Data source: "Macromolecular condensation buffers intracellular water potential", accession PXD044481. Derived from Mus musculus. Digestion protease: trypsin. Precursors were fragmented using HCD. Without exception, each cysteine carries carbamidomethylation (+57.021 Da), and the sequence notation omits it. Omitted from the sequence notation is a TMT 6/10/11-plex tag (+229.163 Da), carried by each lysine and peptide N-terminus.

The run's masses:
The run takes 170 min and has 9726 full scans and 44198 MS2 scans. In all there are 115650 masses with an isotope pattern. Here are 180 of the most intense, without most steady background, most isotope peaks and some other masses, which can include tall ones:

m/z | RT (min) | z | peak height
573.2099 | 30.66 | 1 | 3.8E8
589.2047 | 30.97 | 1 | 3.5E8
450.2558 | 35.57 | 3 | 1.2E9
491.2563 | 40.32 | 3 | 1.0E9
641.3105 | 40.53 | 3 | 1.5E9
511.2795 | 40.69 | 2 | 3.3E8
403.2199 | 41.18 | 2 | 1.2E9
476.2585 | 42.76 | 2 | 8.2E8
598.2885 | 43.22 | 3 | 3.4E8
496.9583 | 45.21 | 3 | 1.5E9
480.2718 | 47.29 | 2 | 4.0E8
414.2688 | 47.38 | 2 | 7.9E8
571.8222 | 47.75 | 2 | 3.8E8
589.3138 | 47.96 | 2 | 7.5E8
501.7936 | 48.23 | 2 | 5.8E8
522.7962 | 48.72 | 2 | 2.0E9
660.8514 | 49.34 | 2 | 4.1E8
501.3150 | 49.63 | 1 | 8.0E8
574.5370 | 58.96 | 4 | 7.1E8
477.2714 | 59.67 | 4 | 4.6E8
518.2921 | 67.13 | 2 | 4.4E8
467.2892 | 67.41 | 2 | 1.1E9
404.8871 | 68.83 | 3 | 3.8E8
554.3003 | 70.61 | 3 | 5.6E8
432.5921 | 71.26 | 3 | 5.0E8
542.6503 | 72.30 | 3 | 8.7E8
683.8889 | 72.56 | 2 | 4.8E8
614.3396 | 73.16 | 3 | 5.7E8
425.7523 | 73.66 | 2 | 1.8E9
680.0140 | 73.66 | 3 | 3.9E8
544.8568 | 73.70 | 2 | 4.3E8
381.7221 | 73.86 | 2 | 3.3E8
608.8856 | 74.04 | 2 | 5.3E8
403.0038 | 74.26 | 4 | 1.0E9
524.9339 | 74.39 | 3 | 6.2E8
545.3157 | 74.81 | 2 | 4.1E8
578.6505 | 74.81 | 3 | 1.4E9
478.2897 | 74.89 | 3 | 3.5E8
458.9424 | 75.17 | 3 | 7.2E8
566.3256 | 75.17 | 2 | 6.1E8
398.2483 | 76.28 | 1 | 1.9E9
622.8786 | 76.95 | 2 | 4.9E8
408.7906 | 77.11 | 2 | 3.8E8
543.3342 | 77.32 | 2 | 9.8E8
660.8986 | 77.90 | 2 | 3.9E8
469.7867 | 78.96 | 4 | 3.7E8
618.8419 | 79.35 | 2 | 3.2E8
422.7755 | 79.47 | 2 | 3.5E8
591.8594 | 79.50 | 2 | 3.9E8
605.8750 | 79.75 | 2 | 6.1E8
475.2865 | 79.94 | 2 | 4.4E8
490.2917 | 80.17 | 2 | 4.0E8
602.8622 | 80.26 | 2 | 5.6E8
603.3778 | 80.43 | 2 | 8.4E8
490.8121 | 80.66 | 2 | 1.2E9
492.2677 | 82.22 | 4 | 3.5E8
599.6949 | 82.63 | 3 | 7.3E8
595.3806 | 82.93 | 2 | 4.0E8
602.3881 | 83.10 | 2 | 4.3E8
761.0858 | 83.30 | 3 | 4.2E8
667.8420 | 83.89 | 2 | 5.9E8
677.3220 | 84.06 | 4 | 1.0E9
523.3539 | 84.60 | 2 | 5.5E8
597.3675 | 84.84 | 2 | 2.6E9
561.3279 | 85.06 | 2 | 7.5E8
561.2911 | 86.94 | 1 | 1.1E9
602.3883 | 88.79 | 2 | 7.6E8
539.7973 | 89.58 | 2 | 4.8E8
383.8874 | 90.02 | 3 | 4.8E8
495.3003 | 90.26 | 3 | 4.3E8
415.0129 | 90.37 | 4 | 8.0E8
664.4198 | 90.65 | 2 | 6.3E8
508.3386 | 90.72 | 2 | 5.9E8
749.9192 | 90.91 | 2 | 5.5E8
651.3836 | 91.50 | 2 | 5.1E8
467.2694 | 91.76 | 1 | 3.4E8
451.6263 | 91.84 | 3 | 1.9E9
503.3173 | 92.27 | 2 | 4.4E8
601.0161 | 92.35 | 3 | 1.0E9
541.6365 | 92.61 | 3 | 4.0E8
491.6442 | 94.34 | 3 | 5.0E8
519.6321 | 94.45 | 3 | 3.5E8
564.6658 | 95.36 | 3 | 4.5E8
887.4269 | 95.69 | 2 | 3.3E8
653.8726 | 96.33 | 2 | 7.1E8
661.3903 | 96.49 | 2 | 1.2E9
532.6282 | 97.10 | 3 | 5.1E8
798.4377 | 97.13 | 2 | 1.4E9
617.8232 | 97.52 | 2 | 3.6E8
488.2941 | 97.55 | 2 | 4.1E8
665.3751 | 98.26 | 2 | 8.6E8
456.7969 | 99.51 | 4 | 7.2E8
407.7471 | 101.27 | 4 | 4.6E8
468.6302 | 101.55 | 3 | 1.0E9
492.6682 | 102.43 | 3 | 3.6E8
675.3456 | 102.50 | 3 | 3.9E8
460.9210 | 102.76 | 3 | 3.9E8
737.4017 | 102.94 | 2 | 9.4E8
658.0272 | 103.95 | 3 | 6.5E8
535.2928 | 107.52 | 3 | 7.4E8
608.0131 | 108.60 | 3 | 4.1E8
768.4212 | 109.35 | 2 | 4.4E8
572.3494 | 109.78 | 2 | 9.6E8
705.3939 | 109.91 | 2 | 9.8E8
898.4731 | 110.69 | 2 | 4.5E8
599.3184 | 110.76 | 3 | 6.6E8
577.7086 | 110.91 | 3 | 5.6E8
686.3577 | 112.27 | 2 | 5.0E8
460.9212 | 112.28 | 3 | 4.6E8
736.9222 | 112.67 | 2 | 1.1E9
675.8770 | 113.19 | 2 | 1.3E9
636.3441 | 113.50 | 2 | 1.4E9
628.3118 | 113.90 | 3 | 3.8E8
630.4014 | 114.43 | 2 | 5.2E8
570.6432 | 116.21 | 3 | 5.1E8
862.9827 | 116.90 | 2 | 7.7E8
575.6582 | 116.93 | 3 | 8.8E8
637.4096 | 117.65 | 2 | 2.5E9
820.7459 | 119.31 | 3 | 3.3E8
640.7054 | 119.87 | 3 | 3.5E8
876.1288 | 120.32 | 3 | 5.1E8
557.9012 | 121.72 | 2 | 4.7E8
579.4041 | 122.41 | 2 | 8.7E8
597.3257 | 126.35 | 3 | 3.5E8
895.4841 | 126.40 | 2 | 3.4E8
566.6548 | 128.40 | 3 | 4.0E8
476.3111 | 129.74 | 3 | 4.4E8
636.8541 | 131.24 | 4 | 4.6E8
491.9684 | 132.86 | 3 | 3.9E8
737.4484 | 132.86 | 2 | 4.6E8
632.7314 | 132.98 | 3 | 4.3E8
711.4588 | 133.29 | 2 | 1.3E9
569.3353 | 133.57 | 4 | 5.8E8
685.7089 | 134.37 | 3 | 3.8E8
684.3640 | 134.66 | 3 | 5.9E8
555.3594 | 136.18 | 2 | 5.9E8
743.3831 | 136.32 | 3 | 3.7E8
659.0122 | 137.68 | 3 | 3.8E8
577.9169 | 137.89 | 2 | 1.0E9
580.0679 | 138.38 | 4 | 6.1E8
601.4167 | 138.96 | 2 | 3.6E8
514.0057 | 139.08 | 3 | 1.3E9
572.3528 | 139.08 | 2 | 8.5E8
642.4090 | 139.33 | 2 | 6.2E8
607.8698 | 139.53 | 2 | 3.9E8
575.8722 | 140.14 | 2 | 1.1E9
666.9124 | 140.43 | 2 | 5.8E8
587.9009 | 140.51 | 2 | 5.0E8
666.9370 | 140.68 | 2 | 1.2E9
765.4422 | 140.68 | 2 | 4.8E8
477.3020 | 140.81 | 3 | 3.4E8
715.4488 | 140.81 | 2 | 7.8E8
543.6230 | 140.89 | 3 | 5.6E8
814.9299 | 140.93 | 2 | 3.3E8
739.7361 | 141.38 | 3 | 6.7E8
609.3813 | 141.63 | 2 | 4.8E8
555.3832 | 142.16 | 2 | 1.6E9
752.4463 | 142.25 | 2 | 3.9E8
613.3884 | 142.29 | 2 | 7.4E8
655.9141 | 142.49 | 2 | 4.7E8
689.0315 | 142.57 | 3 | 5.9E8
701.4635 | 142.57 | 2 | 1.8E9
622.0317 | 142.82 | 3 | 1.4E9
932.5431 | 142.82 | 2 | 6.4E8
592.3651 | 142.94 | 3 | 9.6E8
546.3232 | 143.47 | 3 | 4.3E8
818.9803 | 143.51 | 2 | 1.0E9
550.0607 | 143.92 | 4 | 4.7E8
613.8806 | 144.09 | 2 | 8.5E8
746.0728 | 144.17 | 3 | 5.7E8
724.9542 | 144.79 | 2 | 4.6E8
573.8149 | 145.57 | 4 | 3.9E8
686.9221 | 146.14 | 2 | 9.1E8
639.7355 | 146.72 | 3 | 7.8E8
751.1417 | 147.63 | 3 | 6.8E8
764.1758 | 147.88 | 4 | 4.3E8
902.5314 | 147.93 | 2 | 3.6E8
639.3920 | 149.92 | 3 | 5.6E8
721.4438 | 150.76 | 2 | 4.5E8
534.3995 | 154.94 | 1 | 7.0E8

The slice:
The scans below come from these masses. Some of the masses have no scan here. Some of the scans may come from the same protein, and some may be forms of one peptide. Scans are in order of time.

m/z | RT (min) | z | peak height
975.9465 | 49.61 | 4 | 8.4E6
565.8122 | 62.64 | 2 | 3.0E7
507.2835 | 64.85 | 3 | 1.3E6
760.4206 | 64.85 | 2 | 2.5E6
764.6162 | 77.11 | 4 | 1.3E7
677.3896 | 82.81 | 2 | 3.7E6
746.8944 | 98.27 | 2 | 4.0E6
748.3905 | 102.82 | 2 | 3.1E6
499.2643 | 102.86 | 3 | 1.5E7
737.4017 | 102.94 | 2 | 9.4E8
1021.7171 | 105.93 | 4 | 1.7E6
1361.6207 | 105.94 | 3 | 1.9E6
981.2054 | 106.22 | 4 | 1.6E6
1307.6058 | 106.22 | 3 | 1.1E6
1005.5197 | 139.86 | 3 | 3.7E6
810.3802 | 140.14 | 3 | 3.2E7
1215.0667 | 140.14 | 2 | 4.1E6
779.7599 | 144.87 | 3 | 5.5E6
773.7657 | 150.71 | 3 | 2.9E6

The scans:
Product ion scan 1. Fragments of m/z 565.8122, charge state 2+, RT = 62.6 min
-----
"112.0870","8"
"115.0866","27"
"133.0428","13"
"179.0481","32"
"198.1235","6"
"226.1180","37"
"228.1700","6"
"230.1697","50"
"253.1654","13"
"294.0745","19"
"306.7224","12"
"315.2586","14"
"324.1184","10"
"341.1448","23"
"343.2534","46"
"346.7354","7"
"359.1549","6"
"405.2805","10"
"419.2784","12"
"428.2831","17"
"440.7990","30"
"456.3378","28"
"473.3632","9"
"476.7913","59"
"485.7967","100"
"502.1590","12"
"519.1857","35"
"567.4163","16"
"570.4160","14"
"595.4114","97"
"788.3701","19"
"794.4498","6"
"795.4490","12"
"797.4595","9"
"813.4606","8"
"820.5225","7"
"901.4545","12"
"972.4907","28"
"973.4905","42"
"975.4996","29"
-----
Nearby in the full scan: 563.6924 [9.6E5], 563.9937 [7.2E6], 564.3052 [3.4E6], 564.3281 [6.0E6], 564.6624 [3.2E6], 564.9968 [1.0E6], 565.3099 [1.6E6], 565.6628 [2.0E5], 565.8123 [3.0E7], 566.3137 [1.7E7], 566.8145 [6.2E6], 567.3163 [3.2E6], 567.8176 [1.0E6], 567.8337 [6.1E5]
Match: LLRPQDC (99%)
Fragment ions:
112.0870	imm. R-17
133.0428	imm. C(cam)
179.0481	y1
198.1235	PQ-28 internal
226.1180	PQ internal
230.1697	cleaved tag
294.0745	y2
315.2586	a1
341.1448	PQD internal
343.2534	b1
346.7354	b4-17^2+
419.2784	b5^2+
456.3378	b2
476.7913	b6^2+
502.1590	y4-17
519.1857	y4
595.4114	b3-17
788.3701	y6
820.5225	b5-17

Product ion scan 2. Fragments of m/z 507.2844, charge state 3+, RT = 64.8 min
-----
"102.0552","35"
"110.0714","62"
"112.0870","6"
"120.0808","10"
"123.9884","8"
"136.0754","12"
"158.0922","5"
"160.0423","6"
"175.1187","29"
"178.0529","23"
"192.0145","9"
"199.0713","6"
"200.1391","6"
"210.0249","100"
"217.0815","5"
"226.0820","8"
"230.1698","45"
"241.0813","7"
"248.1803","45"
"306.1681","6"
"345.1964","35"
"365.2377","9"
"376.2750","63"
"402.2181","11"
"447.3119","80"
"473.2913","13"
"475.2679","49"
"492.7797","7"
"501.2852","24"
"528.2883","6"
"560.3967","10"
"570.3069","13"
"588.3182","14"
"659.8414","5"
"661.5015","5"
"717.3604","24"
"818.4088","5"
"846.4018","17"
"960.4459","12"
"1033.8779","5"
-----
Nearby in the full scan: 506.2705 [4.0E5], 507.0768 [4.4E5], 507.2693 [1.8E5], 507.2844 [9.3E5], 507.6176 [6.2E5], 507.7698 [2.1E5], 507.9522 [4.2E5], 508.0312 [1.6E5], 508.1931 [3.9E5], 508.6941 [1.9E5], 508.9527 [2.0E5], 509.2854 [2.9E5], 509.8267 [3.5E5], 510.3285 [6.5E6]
Match: N(deam)GVSEENLAK (99%)
Fragment ions:
102.0552	imm. E
230.1698	cleaved tag
345.1964	b1
376.2750	y1
402.2181	b2
447.3119	y2
473.2913	a3
501.2852	b3
560.3967	y3
570.3069	b4-18
588.3182	b4
717.3604	b5
818.4088	a6
846.4018	b6
960.4459	b7

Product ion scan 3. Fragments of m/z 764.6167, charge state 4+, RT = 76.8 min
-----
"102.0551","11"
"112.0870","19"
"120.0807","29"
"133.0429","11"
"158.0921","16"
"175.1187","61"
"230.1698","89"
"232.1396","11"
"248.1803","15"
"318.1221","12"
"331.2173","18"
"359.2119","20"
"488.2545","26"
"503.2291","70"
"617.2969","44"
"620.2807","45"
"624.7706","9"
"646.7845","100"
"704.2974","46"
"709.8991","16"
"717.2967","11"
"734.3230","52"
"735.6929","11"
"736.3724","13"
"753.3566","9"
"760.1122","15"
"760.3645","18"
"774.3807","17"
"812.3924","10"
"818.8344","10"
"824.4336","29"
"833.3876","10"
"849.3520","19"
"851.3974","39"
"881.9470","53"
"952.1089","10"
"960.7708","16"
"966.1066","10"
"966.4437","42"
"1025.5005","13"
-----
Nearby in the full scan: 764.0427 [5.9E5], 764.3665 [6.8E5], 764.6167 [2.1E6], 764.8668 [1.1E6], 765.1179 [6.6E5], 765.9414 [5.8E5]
Match: EEEFSPLKNDDTADRDNPSTCR at M+1 (99%)
Fragment ions:
102.0551	imm. E
112.0870	imm. R-17
120.0807	imm. F
133.0429	imm. C(cam)
158.0921	y1-17
175.1187	y1
230.1698	cleaved tag
318.1221	y2-17
331.2173	a1
359.2119	b1
488.2545	b2
503.2291	y8^2+
617.2969	b3
620.2807	y5
646.7845	y11^2+
704.2974	y12^2+
709.8991	b8^2+
717.2967	y6-17
734.3230	y6
760.1122	p-17^4+
760.3645	p-17^4+ iso1
774.3807	b16^3+
812.3924	b17^3+
818.8344	y14^2+
824.4336	b10^2+
833.3876	b5-18
849.3520	y7
851.3974	b5
881.9470	b11^2+
1025.5005	b14^2+

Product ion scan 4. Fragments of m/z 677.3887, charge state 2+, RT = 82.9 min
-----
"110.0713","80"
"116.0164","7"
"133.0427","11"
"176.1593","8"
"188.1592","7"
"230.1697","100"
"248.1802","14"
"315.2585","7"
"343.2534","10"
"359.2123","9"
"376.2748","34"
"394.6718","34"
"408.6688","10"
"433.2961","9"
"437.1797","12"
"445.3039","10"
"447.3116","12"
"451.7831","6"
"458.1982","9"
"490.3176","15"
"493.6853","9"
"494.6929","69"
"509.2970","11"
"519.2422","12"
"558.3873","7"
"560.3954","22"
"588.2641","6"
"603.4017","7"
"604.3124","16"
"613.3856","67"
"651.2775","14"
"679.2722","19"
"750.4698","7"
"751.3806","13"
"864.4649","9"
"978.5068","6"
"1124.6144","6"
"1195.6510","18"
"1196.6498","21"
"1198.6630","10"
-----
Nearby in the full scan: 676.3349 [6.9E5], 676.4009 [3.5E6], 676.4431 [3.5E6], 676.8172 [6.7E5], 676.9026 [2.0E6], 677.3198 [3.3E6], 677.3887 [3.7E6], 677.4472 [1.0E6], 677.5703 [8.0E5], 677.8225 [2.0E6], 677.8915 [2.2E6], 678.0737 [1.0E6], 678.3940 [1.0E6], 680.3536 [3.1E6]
Match: GTSEFLNK (75%)
Fragment ions:
230.1697	cleaved tag
376.2748	y1
490.3176	y2
603.4017	y3
604.3124	b4
750.4698	y4
751.3806	b5
864.4649	b6
978.5068	b7

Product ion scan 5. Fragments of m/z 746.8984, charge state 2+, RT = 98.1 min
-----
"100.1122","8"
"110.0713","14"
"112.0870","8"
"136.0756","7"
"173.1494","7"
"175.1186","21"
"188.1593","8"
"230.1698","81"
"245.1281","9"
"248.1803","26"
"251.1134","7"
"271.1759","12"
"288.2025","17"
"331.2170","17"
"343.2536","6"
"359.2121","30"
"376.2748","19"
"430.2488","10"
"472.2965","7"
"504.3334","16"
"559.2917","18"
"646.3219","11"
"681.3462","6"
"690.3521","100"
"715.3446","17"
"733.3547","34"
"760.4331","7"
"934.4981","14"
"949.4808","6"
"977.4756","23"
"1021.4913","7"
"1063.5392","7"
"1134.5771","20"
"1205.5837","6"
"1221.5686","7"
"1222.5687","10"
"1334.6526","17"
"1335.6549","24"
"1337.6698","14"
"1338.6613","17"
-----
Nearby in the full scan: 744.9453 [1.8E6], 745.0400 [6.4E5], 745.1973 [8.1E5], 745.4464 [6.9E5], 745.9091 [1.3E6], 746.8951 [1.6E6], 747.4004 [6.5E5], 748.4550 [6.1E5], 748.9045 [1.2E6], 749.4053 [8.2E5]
Match: EAESSPFVERL (99%)
Fragment ions:
112.0870	imm. R-17
230.1698	cleaved tag
271.1759	y2-17
288.2025	y2
331.2170	a1
359.2121	b1
430.2488	b2
559.2917	b3
646.3219	b4
681.3462	b10^2+
715.3446	b5-18
733.3547	b5
760.4331	y6
934.4981	y8
949.4808	a7
977.4756	b7
1063.5392	y9
1134.5771	y10
1205.5837	b9

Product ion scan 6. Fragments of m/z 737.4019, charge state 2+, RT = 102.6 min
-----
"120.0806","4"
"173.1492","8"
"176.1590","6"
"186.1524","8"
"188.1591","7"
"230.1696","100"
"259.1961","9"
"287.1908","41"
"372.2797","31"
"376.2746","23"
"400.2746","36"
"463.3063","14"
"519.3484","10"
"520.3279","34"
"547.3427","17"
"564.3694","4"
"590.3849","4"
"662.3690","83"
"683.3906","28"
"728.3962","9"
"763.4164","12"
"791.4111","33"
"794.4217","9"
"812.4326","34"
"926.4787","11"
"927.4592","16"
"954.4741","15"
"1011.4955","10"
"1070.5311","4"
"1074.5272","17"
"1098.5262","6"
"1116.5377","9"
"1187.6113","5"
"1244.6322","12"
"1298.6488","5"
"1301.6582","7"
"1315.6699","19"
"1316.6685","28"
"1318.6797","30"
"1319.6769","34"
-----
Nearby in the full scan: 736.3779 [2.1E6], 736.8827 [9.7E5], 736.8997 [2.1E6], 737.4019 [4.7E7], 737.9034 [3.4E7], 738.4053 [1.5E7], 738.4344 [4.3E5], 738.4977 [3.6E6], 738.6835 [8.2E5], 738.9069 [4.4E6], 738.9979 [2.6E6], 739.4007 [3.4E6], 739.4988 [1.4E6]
Match: GLFDEYGSK (99%)
Fragment ions:
120.0806	imm. F
230.1696	cleaved tag
259.1961	a1
287.1908	b1
372.2797	a2
376.2746	y1
400.2746	b2
463.3063	y2
519.3484	a3
520.3279	y3
547.3427	b3
662.3690	b4
683.3906	y4
728.3962	p-18^2+
763.4164	a5
791.4111	b5
794.4217	y5-18
812.4326	y5
926.4787	a6
927.4592	y6
954.4741	b6
1011.4955	b7
1070.5311	a8
1074.5272	y7
1098.5262	b8
1187.6113	y8

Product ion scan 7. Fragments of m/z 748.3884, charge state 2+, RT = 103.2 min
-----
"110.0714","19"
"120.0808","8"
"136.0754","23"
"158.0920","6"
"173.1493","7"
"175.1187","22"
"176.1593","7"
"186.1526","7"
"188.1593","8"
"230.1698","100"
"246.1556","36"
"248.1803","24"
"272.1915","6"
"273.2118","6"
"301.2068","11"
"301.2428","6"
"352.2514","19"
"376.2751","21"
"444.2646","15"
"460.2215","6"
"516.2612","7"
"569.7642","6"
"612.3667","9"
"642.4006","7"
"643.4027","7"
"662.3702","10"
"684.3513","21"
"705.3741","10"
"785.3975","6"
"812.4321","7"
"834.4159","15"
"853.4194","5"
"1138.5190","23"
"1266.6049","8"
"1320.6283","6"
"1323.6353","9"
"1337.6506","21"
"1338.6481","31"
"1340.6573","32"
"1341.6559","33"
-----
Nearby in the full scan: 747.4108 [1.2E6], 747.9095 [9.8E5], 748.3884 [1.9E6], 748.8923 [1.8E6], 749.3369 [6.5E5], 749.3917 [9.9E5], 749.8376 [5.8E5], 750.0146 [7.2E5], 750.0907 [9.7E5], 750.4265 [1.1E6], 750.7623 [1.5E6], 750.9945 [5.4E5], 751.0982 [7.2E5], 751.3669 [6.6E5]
Match: ANARCFWNAR at M+1 (30%); else GLFDEYGSK with a sodium ion in place of a proton (+21.982 Da); the site is not settled (10%)
Fragment ions, assuming the first:
120.0808	imm. F
158.0920	y1-17
175.1187	y1
230.1698	cleaved tag
246.1556	y2
273.2118	a1
301.2068	b1
785.3975	b5-17

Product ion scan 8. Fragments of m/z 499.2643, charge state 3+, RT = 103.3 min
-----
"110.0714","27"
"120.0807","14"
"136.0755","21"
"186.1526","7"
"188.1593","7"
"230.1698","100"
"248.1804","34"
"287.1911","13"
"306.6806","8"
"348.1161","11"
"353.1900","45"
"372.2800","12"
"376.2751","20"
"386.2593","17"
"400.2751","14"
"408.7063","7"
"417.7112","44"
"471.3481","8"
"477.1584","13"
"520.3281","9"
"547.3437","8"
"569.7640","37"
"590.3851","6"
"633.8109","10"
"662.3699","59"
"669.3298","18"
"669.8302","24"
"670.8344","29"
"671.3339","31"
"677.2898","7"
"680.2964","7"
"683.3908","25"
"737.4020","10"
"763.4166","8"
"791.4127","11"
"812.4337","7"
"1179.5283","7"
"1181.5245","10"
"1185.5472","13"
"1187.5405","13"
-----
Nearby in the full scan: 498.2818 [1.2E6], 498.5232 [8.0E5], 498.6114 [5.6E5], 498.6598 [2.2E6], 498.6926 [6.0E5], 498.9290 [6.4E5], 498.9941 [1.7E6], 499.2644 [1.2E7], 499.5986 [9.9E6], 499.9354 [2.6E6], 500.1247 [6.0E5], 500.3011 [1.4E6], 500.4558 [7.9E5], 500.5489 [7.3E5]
Relative to scan 6, the neutral mass is about 21.98 Da heavier. Shared peaks include scan 6's b1, b2, b3, b4, y1, y3 and y4.
Match: GLFDEYGSK, carrying a sodium ion in place of a proton (+21.982 Da) at an undetermined site (90%)
Fragment ions:
120.0807	imm. F
136.0755	imm. Y
230.1698	cleaved tag
287.1911	b1
372.2800	a2
376.2751	y1
400.2751	b2
408.7063	y5-18^2+
417.7112	y5^2+
520.3281	y3
547.3437	b3
662.3699	b4
683.3908	y4

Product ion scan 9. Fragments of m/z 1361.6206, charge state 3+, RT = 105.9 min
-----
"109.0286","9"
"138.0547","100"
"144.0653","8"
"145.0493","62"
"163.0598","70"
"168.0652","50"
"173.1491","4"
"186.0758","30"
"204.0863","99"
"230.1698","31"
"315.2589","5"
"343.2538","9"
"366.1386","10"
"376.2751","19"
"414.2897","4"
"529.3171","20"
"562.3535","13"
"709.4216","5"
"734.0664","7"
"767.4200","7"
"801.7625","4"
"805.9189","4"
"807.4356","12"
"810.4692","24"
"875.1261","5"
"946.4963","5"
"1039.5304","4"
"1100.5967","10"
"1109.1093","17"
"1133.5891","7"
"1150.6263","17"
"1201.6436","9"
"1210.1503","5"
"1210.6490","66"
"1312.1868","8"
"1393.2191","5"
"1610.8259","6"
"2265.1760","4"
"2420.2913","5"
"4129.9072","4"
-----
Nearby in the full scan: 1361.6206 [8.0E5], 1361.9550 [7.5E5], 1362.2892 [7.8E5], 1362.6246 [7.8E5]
Match: IADEKYN(HexNAc2Hex9)DTFWK at M+1 (90%)
Fragment ions:
138.0547	ox HexNAc fragment
144.0653	ox HexNAc fragment
168.0652	ox HexNAc-2H2O
186.0758	ox HexNAc-H2O
204.0863	ox HexNAc
230.1698	cleaved tag
315.2589	a1
343.2538	b1
366.1386	ox HexHexNAc
376.2751	y1
414.2897	b2
529.3171	b3
562.3535	y2
709.4216	y3
807.4356	Y1^3+
810.4692	y4
875.1261	Y2^3+
1039.5304	y6
1109.1093	Y0^2+
1210.6490	Y1^2+
1312.1868	Y2^2+
1393.2191	Y3^2+
2420.2913	Y1

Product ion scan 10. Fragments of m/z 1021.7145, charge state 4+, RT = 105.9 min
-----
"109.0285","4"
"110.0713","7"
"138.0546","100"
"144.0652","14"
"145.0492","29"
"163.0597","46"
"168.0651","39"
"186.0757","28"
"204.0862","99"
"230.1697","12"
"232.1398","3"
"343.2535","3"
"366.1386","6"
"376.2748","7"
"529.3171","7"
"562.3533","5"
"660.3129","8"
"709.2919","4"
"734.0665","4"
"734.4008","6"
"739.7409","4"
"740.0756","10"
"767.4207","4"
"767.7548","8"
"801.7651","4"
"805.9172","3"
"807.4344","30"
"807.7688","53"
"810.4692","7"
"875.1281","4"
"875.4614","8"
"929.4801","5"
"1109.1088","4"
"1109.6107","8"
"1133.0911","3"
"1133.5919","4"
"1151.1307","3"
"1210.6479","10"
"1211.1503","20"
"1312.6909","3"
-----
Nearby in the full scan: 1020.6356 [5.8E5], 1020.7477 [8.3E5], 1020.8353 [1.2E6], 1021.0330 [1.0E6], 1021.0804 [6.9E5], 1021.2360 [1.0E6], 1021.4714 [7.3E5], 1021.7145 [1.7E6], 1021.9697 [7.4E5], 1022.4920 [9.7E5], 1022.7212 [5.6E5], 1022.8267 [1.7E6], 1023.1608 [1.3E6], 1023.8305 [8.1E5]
Match: IADEKYN(HexNAc2Hex9)DTFWK at M+2 (90%)
Fragment ions:
138.0546	ox HexNAc fragment
144.0652	ox HexNAc fragment
168.0651	ox HexNAc-2H2O
186.0757	ox HexNAc-H2O
204.0862	ox HexNAc
230.1697	cleaved tag
343.2535	b1
366.1386	ox HexHexNAc
376.2748	y1
529.3171	b3
562.3533	y2
739.7409	Y0^3+
740.0756	Y0^3+ iso1
807.4344	Y1^3+
807.7688	Y1^3+ iso1
810.4692	y4
875.1281	Y2^3+
875.4614	Y2^3+ iso1
929.4801	y11-17^2+
1109.1088	Y0^2+
1109.6107	Y0^2+ iso1
1210.6479	Y1^2+
1211.1503	Y1^2+ iso1

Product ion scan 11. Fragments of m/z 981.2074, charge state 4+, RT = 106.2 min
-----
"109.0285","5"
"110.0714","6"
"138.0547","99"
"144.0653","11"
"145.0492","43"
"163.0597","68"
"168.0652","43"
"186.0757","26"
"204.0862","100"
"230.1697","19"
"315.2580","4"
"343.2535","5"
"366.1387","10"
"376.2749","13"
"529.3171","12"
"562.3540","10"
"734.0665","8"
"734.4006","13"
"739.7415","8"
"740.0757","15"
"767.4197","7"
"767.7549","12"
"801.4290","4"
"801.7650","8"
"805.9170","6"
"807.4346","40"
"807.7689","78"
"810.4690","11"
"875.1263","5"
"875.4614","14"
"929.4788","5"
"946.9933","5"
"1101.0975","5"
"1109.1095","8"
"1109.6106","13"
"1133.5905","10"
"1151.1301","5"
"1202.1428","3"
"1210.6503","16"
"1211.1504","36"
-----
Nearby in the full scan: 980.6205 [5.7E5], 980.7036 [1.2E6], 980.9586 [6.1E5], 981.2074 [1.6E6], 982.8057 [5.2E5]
Match: IADEKYN(HexNAc2Hex8)DTFWK at M+2 (90%)
Fragment ions:
138.0547	ox HexNAc fragment
144.0653	ox HexNAc fragment
168.0652	ox HexNAc-2H2O
186.0757	ox HexNAc-H2O
204.0862	ox HexNAc
230.1697	cleaved tag
315.2580	a1
343.2535	b1
366.1387	ox HexHexNAc
376.2749	y1
529.3171	b3
562.3540	y2
739.7415	Y0^3+
740.0757	Y0^3+ iso1
807.4346	Y1^3+
807.7689	Y1^3+ iso1
810.4690	y4
875.1263	Y2^3+
875.4614	Y2^3+ iso1
929.4788	y11-17^2+
1109.1095	Y0^2+
1109.6106	Y0^2+ iso1
1210.6503	Y1^2+
1211.1504	Y1^2+ iso1

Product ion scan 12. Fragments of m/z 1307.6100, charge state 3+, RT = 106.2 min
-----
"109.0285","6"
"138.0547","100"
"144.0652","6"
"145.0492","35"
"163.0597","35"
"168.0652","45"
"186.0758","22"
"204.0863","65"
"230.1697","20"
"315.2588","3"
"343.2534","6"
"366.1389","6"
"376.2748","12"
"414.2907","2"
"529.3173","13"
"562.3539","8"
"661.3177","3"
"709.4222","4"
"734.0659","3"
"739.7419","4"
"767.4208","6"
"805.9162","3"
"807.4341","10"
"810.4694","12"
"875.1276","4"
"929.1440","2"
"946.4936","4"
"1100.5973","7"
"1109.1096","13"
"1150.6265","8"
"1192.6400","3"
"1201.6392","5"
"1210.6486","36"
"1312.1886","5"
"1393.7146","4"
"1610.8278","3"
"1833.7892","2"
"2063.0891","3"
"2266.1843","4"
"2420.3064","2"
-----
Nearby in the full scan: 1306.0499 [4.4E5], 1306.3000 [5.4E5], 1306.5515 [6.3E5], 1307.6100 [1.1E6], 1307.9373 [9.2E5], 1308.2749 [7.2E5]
Match: IADEKYN(HexNAc2Hex8)DTFWK at M+1 (90%)
Fragment ions:
138.0547	ox HexNAc fragment
144.0652	ox HexNAc fragment
168.0652	ox HexNAc-2H2O
186.0758	ox HexNAc-H2O
204.0863	ox HexNAc
230.1697	cleaved tag
315.2588	a1
343.2534	b1
366.1389	ox HexHexNAc
376.2748	y1
414.2907	b2
529.3173	b3
562.3539	y2
709.4222	y3
739.7419	Y0^3+
807.4341	Y1^3+
810.4694	y4
875.1276	Y2^3+
929.1440	Y3^3+
1109.1096	Y0^2+
1210.6486	Y1^2+
1312.1886	Y2^2+
2420.3064	Y1

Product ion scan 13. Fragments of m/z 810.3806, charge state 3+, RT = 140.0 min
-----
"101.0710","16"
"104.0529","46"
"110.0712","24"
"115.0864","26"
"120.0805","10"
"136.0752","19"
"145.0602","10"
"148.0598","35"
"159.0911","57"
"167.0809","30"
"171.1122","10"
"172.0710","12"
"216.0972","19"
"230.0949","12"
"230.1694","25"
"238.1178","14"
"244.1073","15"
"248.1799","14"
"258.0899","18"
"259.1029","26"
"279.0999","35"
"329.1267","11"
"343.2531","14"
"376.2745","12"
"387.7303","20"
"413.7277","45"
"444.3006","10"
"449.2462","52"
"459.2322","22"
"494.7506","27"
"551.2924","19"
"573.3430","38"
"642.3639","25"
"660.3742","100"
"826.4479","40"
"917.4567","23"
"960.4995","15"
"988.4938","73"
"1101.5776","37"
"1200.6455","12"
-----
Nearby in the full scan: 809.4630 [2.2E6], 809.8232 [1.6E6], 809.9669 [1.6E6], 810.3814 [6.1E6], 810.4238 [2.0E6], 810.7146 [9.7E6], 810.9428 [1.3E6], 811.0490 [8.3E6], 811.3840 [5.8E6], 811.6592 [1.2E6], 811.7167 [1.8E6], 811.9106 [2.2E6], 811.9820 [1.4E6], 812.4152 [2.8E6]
Match: LTESPCALVASQYGWSGNME (99%)
Fragment ions:
101.0710	imm. Q
104.0529	imm. M
136.0752	imm. Y
145.0602	SG internal
148.0598	y1
159.0911	imm. W
171.1122	VA internal
172.0710	GN internal
216.0972	SQ internal
230.0949	PC-28 internal
230.1694	cleaved tag
244.1073	GW internal
258.0899	PC internal
259.1029	SGN internal
279.0999	y2
329.1267	PCA internal
343.2531	b1
444.3006	b2
573.3430	b3
642.3639	b4-18
660.3742	b4
917.4567	b6
960.4995	a7
988.4938	b7
1101.5776	b8
1200.6455	b9

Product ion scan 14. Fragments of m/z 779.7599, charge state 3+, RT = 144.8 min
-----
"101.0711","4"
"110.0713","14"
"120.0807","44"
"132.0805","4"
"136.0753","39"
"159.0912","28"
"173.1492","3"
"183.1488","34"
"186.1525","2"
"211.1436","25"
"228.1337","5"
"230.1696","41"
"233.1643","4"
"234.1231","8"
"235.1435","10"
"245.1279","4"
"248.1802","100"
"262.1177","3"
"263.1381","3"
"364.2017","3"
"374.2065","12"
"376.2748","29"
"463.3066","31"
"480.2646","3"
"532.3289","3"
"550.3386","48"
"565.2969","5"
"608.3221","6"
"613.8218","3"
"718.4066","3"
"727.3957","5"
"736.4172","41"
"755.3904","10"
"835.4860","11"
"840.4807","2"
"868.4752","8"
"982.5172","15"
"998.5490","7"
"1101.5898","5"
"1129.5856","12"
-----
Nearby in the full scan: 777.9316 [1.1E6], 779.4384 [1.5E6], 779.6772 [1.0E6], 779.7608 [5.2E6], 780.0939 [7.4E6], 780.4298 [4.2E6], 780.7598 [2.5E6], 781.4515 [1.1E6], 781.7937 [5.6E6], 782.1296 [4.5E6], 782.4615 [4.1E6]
Match: YSQFINFPIYVWSSK (99%)
Fragment ions:
101.0711	imm. Q
120.0807	imm. F
136.0753	imm. Y
159.0912	imm. W
183.1488	PI-28 internal
211.1436	PI internal
228.1337	IN internal
230.1696	cleaved tag
234.1231	NF-28 internal
235.1435	YV-28 internal
245.1279	FP internal
262.1177	NF internal
263.1381	YV internal
374.2065	PIY internal
376.2748	y1
463.3066	y2
480.2646	b2
532.3289	y3-18
550.3386	y3
608.3221	b3
718.4066	y4-18
727.3957	a4
736.4172	y4
755.3904	b4
835.4860	y5
840.4807	a5
868.4752	b5
982.5172	b6
998.5490	y6
1101.5898	a7
1129.5856	b7

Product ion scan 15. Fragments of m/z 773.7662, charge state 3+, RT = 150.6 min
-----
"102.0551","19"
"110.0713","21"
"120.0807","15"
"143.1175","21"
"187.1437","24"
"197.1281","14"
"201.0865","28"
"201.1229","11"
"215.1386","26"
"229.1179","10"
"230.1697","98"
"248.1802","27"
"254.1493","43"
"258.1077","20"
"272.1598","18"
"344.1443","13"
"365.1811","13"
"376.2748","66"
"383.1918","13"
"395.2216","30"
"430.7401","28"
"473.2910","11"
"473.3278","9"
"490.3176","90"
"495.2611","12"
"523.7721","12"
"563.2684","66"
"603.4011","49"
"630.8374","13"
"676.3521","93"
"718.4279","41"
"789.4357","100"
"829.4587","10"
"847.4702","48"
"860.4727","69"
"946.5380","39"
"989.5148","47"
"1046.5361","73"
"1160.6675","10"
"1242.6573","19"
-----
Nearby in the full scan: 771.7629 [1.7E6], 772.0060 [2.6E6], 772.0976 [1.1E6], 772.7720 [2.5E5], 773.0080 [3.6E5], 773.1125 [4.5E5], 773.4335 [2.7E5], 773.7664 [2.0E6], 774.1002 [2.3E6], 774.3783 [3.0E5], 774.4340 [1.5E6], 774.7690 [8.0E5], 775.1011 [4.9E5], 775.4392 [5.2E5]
Match: MSDILAEGITIVEDINK (99%)
Fragment ions:
102.0551	imm. E
187.1437	IT-28 internal
197.1281	IT-18 internal
201.0865	AE internal
201.1229	DI-28 internal
215.1386	IT internal
229.1179	DI internal
230.1697	cleaved tag
254.1493	GIT-18 internal
258.1077	AEG internal
272.1598	GIT internal
344.1443	VED internal
376.2748	y1
473.2910	y2-17
490.3176	y2
563.2684	b3
603.4011	y3
676.3521	b4
718.4279	y4
789.4357	b5
829.4587	y5-18
847.4702	y5
860.4727	b6
946.5380	y6
989.5148	b7
1046.5361	b8
1160.6675	y8
1242.6573	b10-18

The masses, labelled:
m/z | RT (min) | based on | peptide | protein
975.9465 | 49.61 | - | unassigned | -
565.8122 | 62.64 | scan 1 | LLRPQDC | Uap1l1
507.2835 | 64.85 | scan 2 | N(deam)GVSEENLAK | Stxbp2
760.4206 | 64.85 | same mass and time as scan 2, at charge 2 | N(deam)GVSEENLAK | Stxbp2
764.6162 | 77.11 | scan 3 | EEEFSPLKNDDTADRDNPSTCR at M+1 | Uap1l1
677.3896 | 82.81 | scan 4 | GTSEFLNK (uncertain) | Hsp90b1, if the peptide is right
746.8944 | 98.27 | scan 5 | EAESSPFVERL | Hsp90b1
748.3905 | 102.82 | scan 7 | ANARCFWNAR at M+1 (only a guess) | -
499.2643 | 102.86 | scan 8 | GLFDEYGSK, carrying a sodium ion in place of a proton (+21.982 Da) at an undetermined site | Hsp90b1
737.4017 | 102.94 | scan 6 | GLFDEYGSK | Hsp90b1
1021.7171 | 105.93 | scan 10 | IADEKYN(HexNAc2Hex9)DTFWK at M+2 | Hsp90b1
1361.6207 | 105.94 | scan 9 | IADEKYN(HexNAc2Hex9)DTFWK at M+1 | Hsp90b1
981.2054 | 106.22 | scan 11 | IADEKYN(HexNAc2Hex8)DTFWK at M+2 | Hsp90b1
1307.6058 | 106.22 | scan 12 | IADEKYN(HexNAc2Hex8)DTFWK at M+1 | Hsp90b1
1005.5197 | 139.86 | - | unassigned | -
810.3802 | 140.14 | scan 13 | LTESPCALVASQYGWSGNME | Hsp90b1
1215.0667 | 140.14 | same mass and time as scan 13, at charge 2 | LTESPCALVASQYGWSGNME | Hsp90b1
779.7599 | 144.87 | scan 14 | YSQFINFPIYVWSSK | Hsp90b1
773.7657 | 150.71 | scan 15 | MSDILAEGITIVEDINK | Stxbp2

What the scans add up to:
- Scans 1 and 3: 2 peptides of UDP-N-acetylhexosamine pyrophosphorylase-like protein 1 (Uap1l1, Q3TW96). These scans cover residues 403-424 and 501-507 of its 507 residues.
- Scans 2 and 15: 2 peptides of Syntaxin-binding protein 2 (Stxbp2, Q64324). These scans cover residues 47-63 and 415-424 of its 593 residues.
- Scans 5, 6, 8, 9, 10, 11, 12, 13 and 14: 5 peptides of Endoplasmin (Hsp90b1, P08113). These scans cover residues 271-285, 396-404, 475-486, 548-558 and 640-659 of its 802 residues. Scan 4 may belong here too.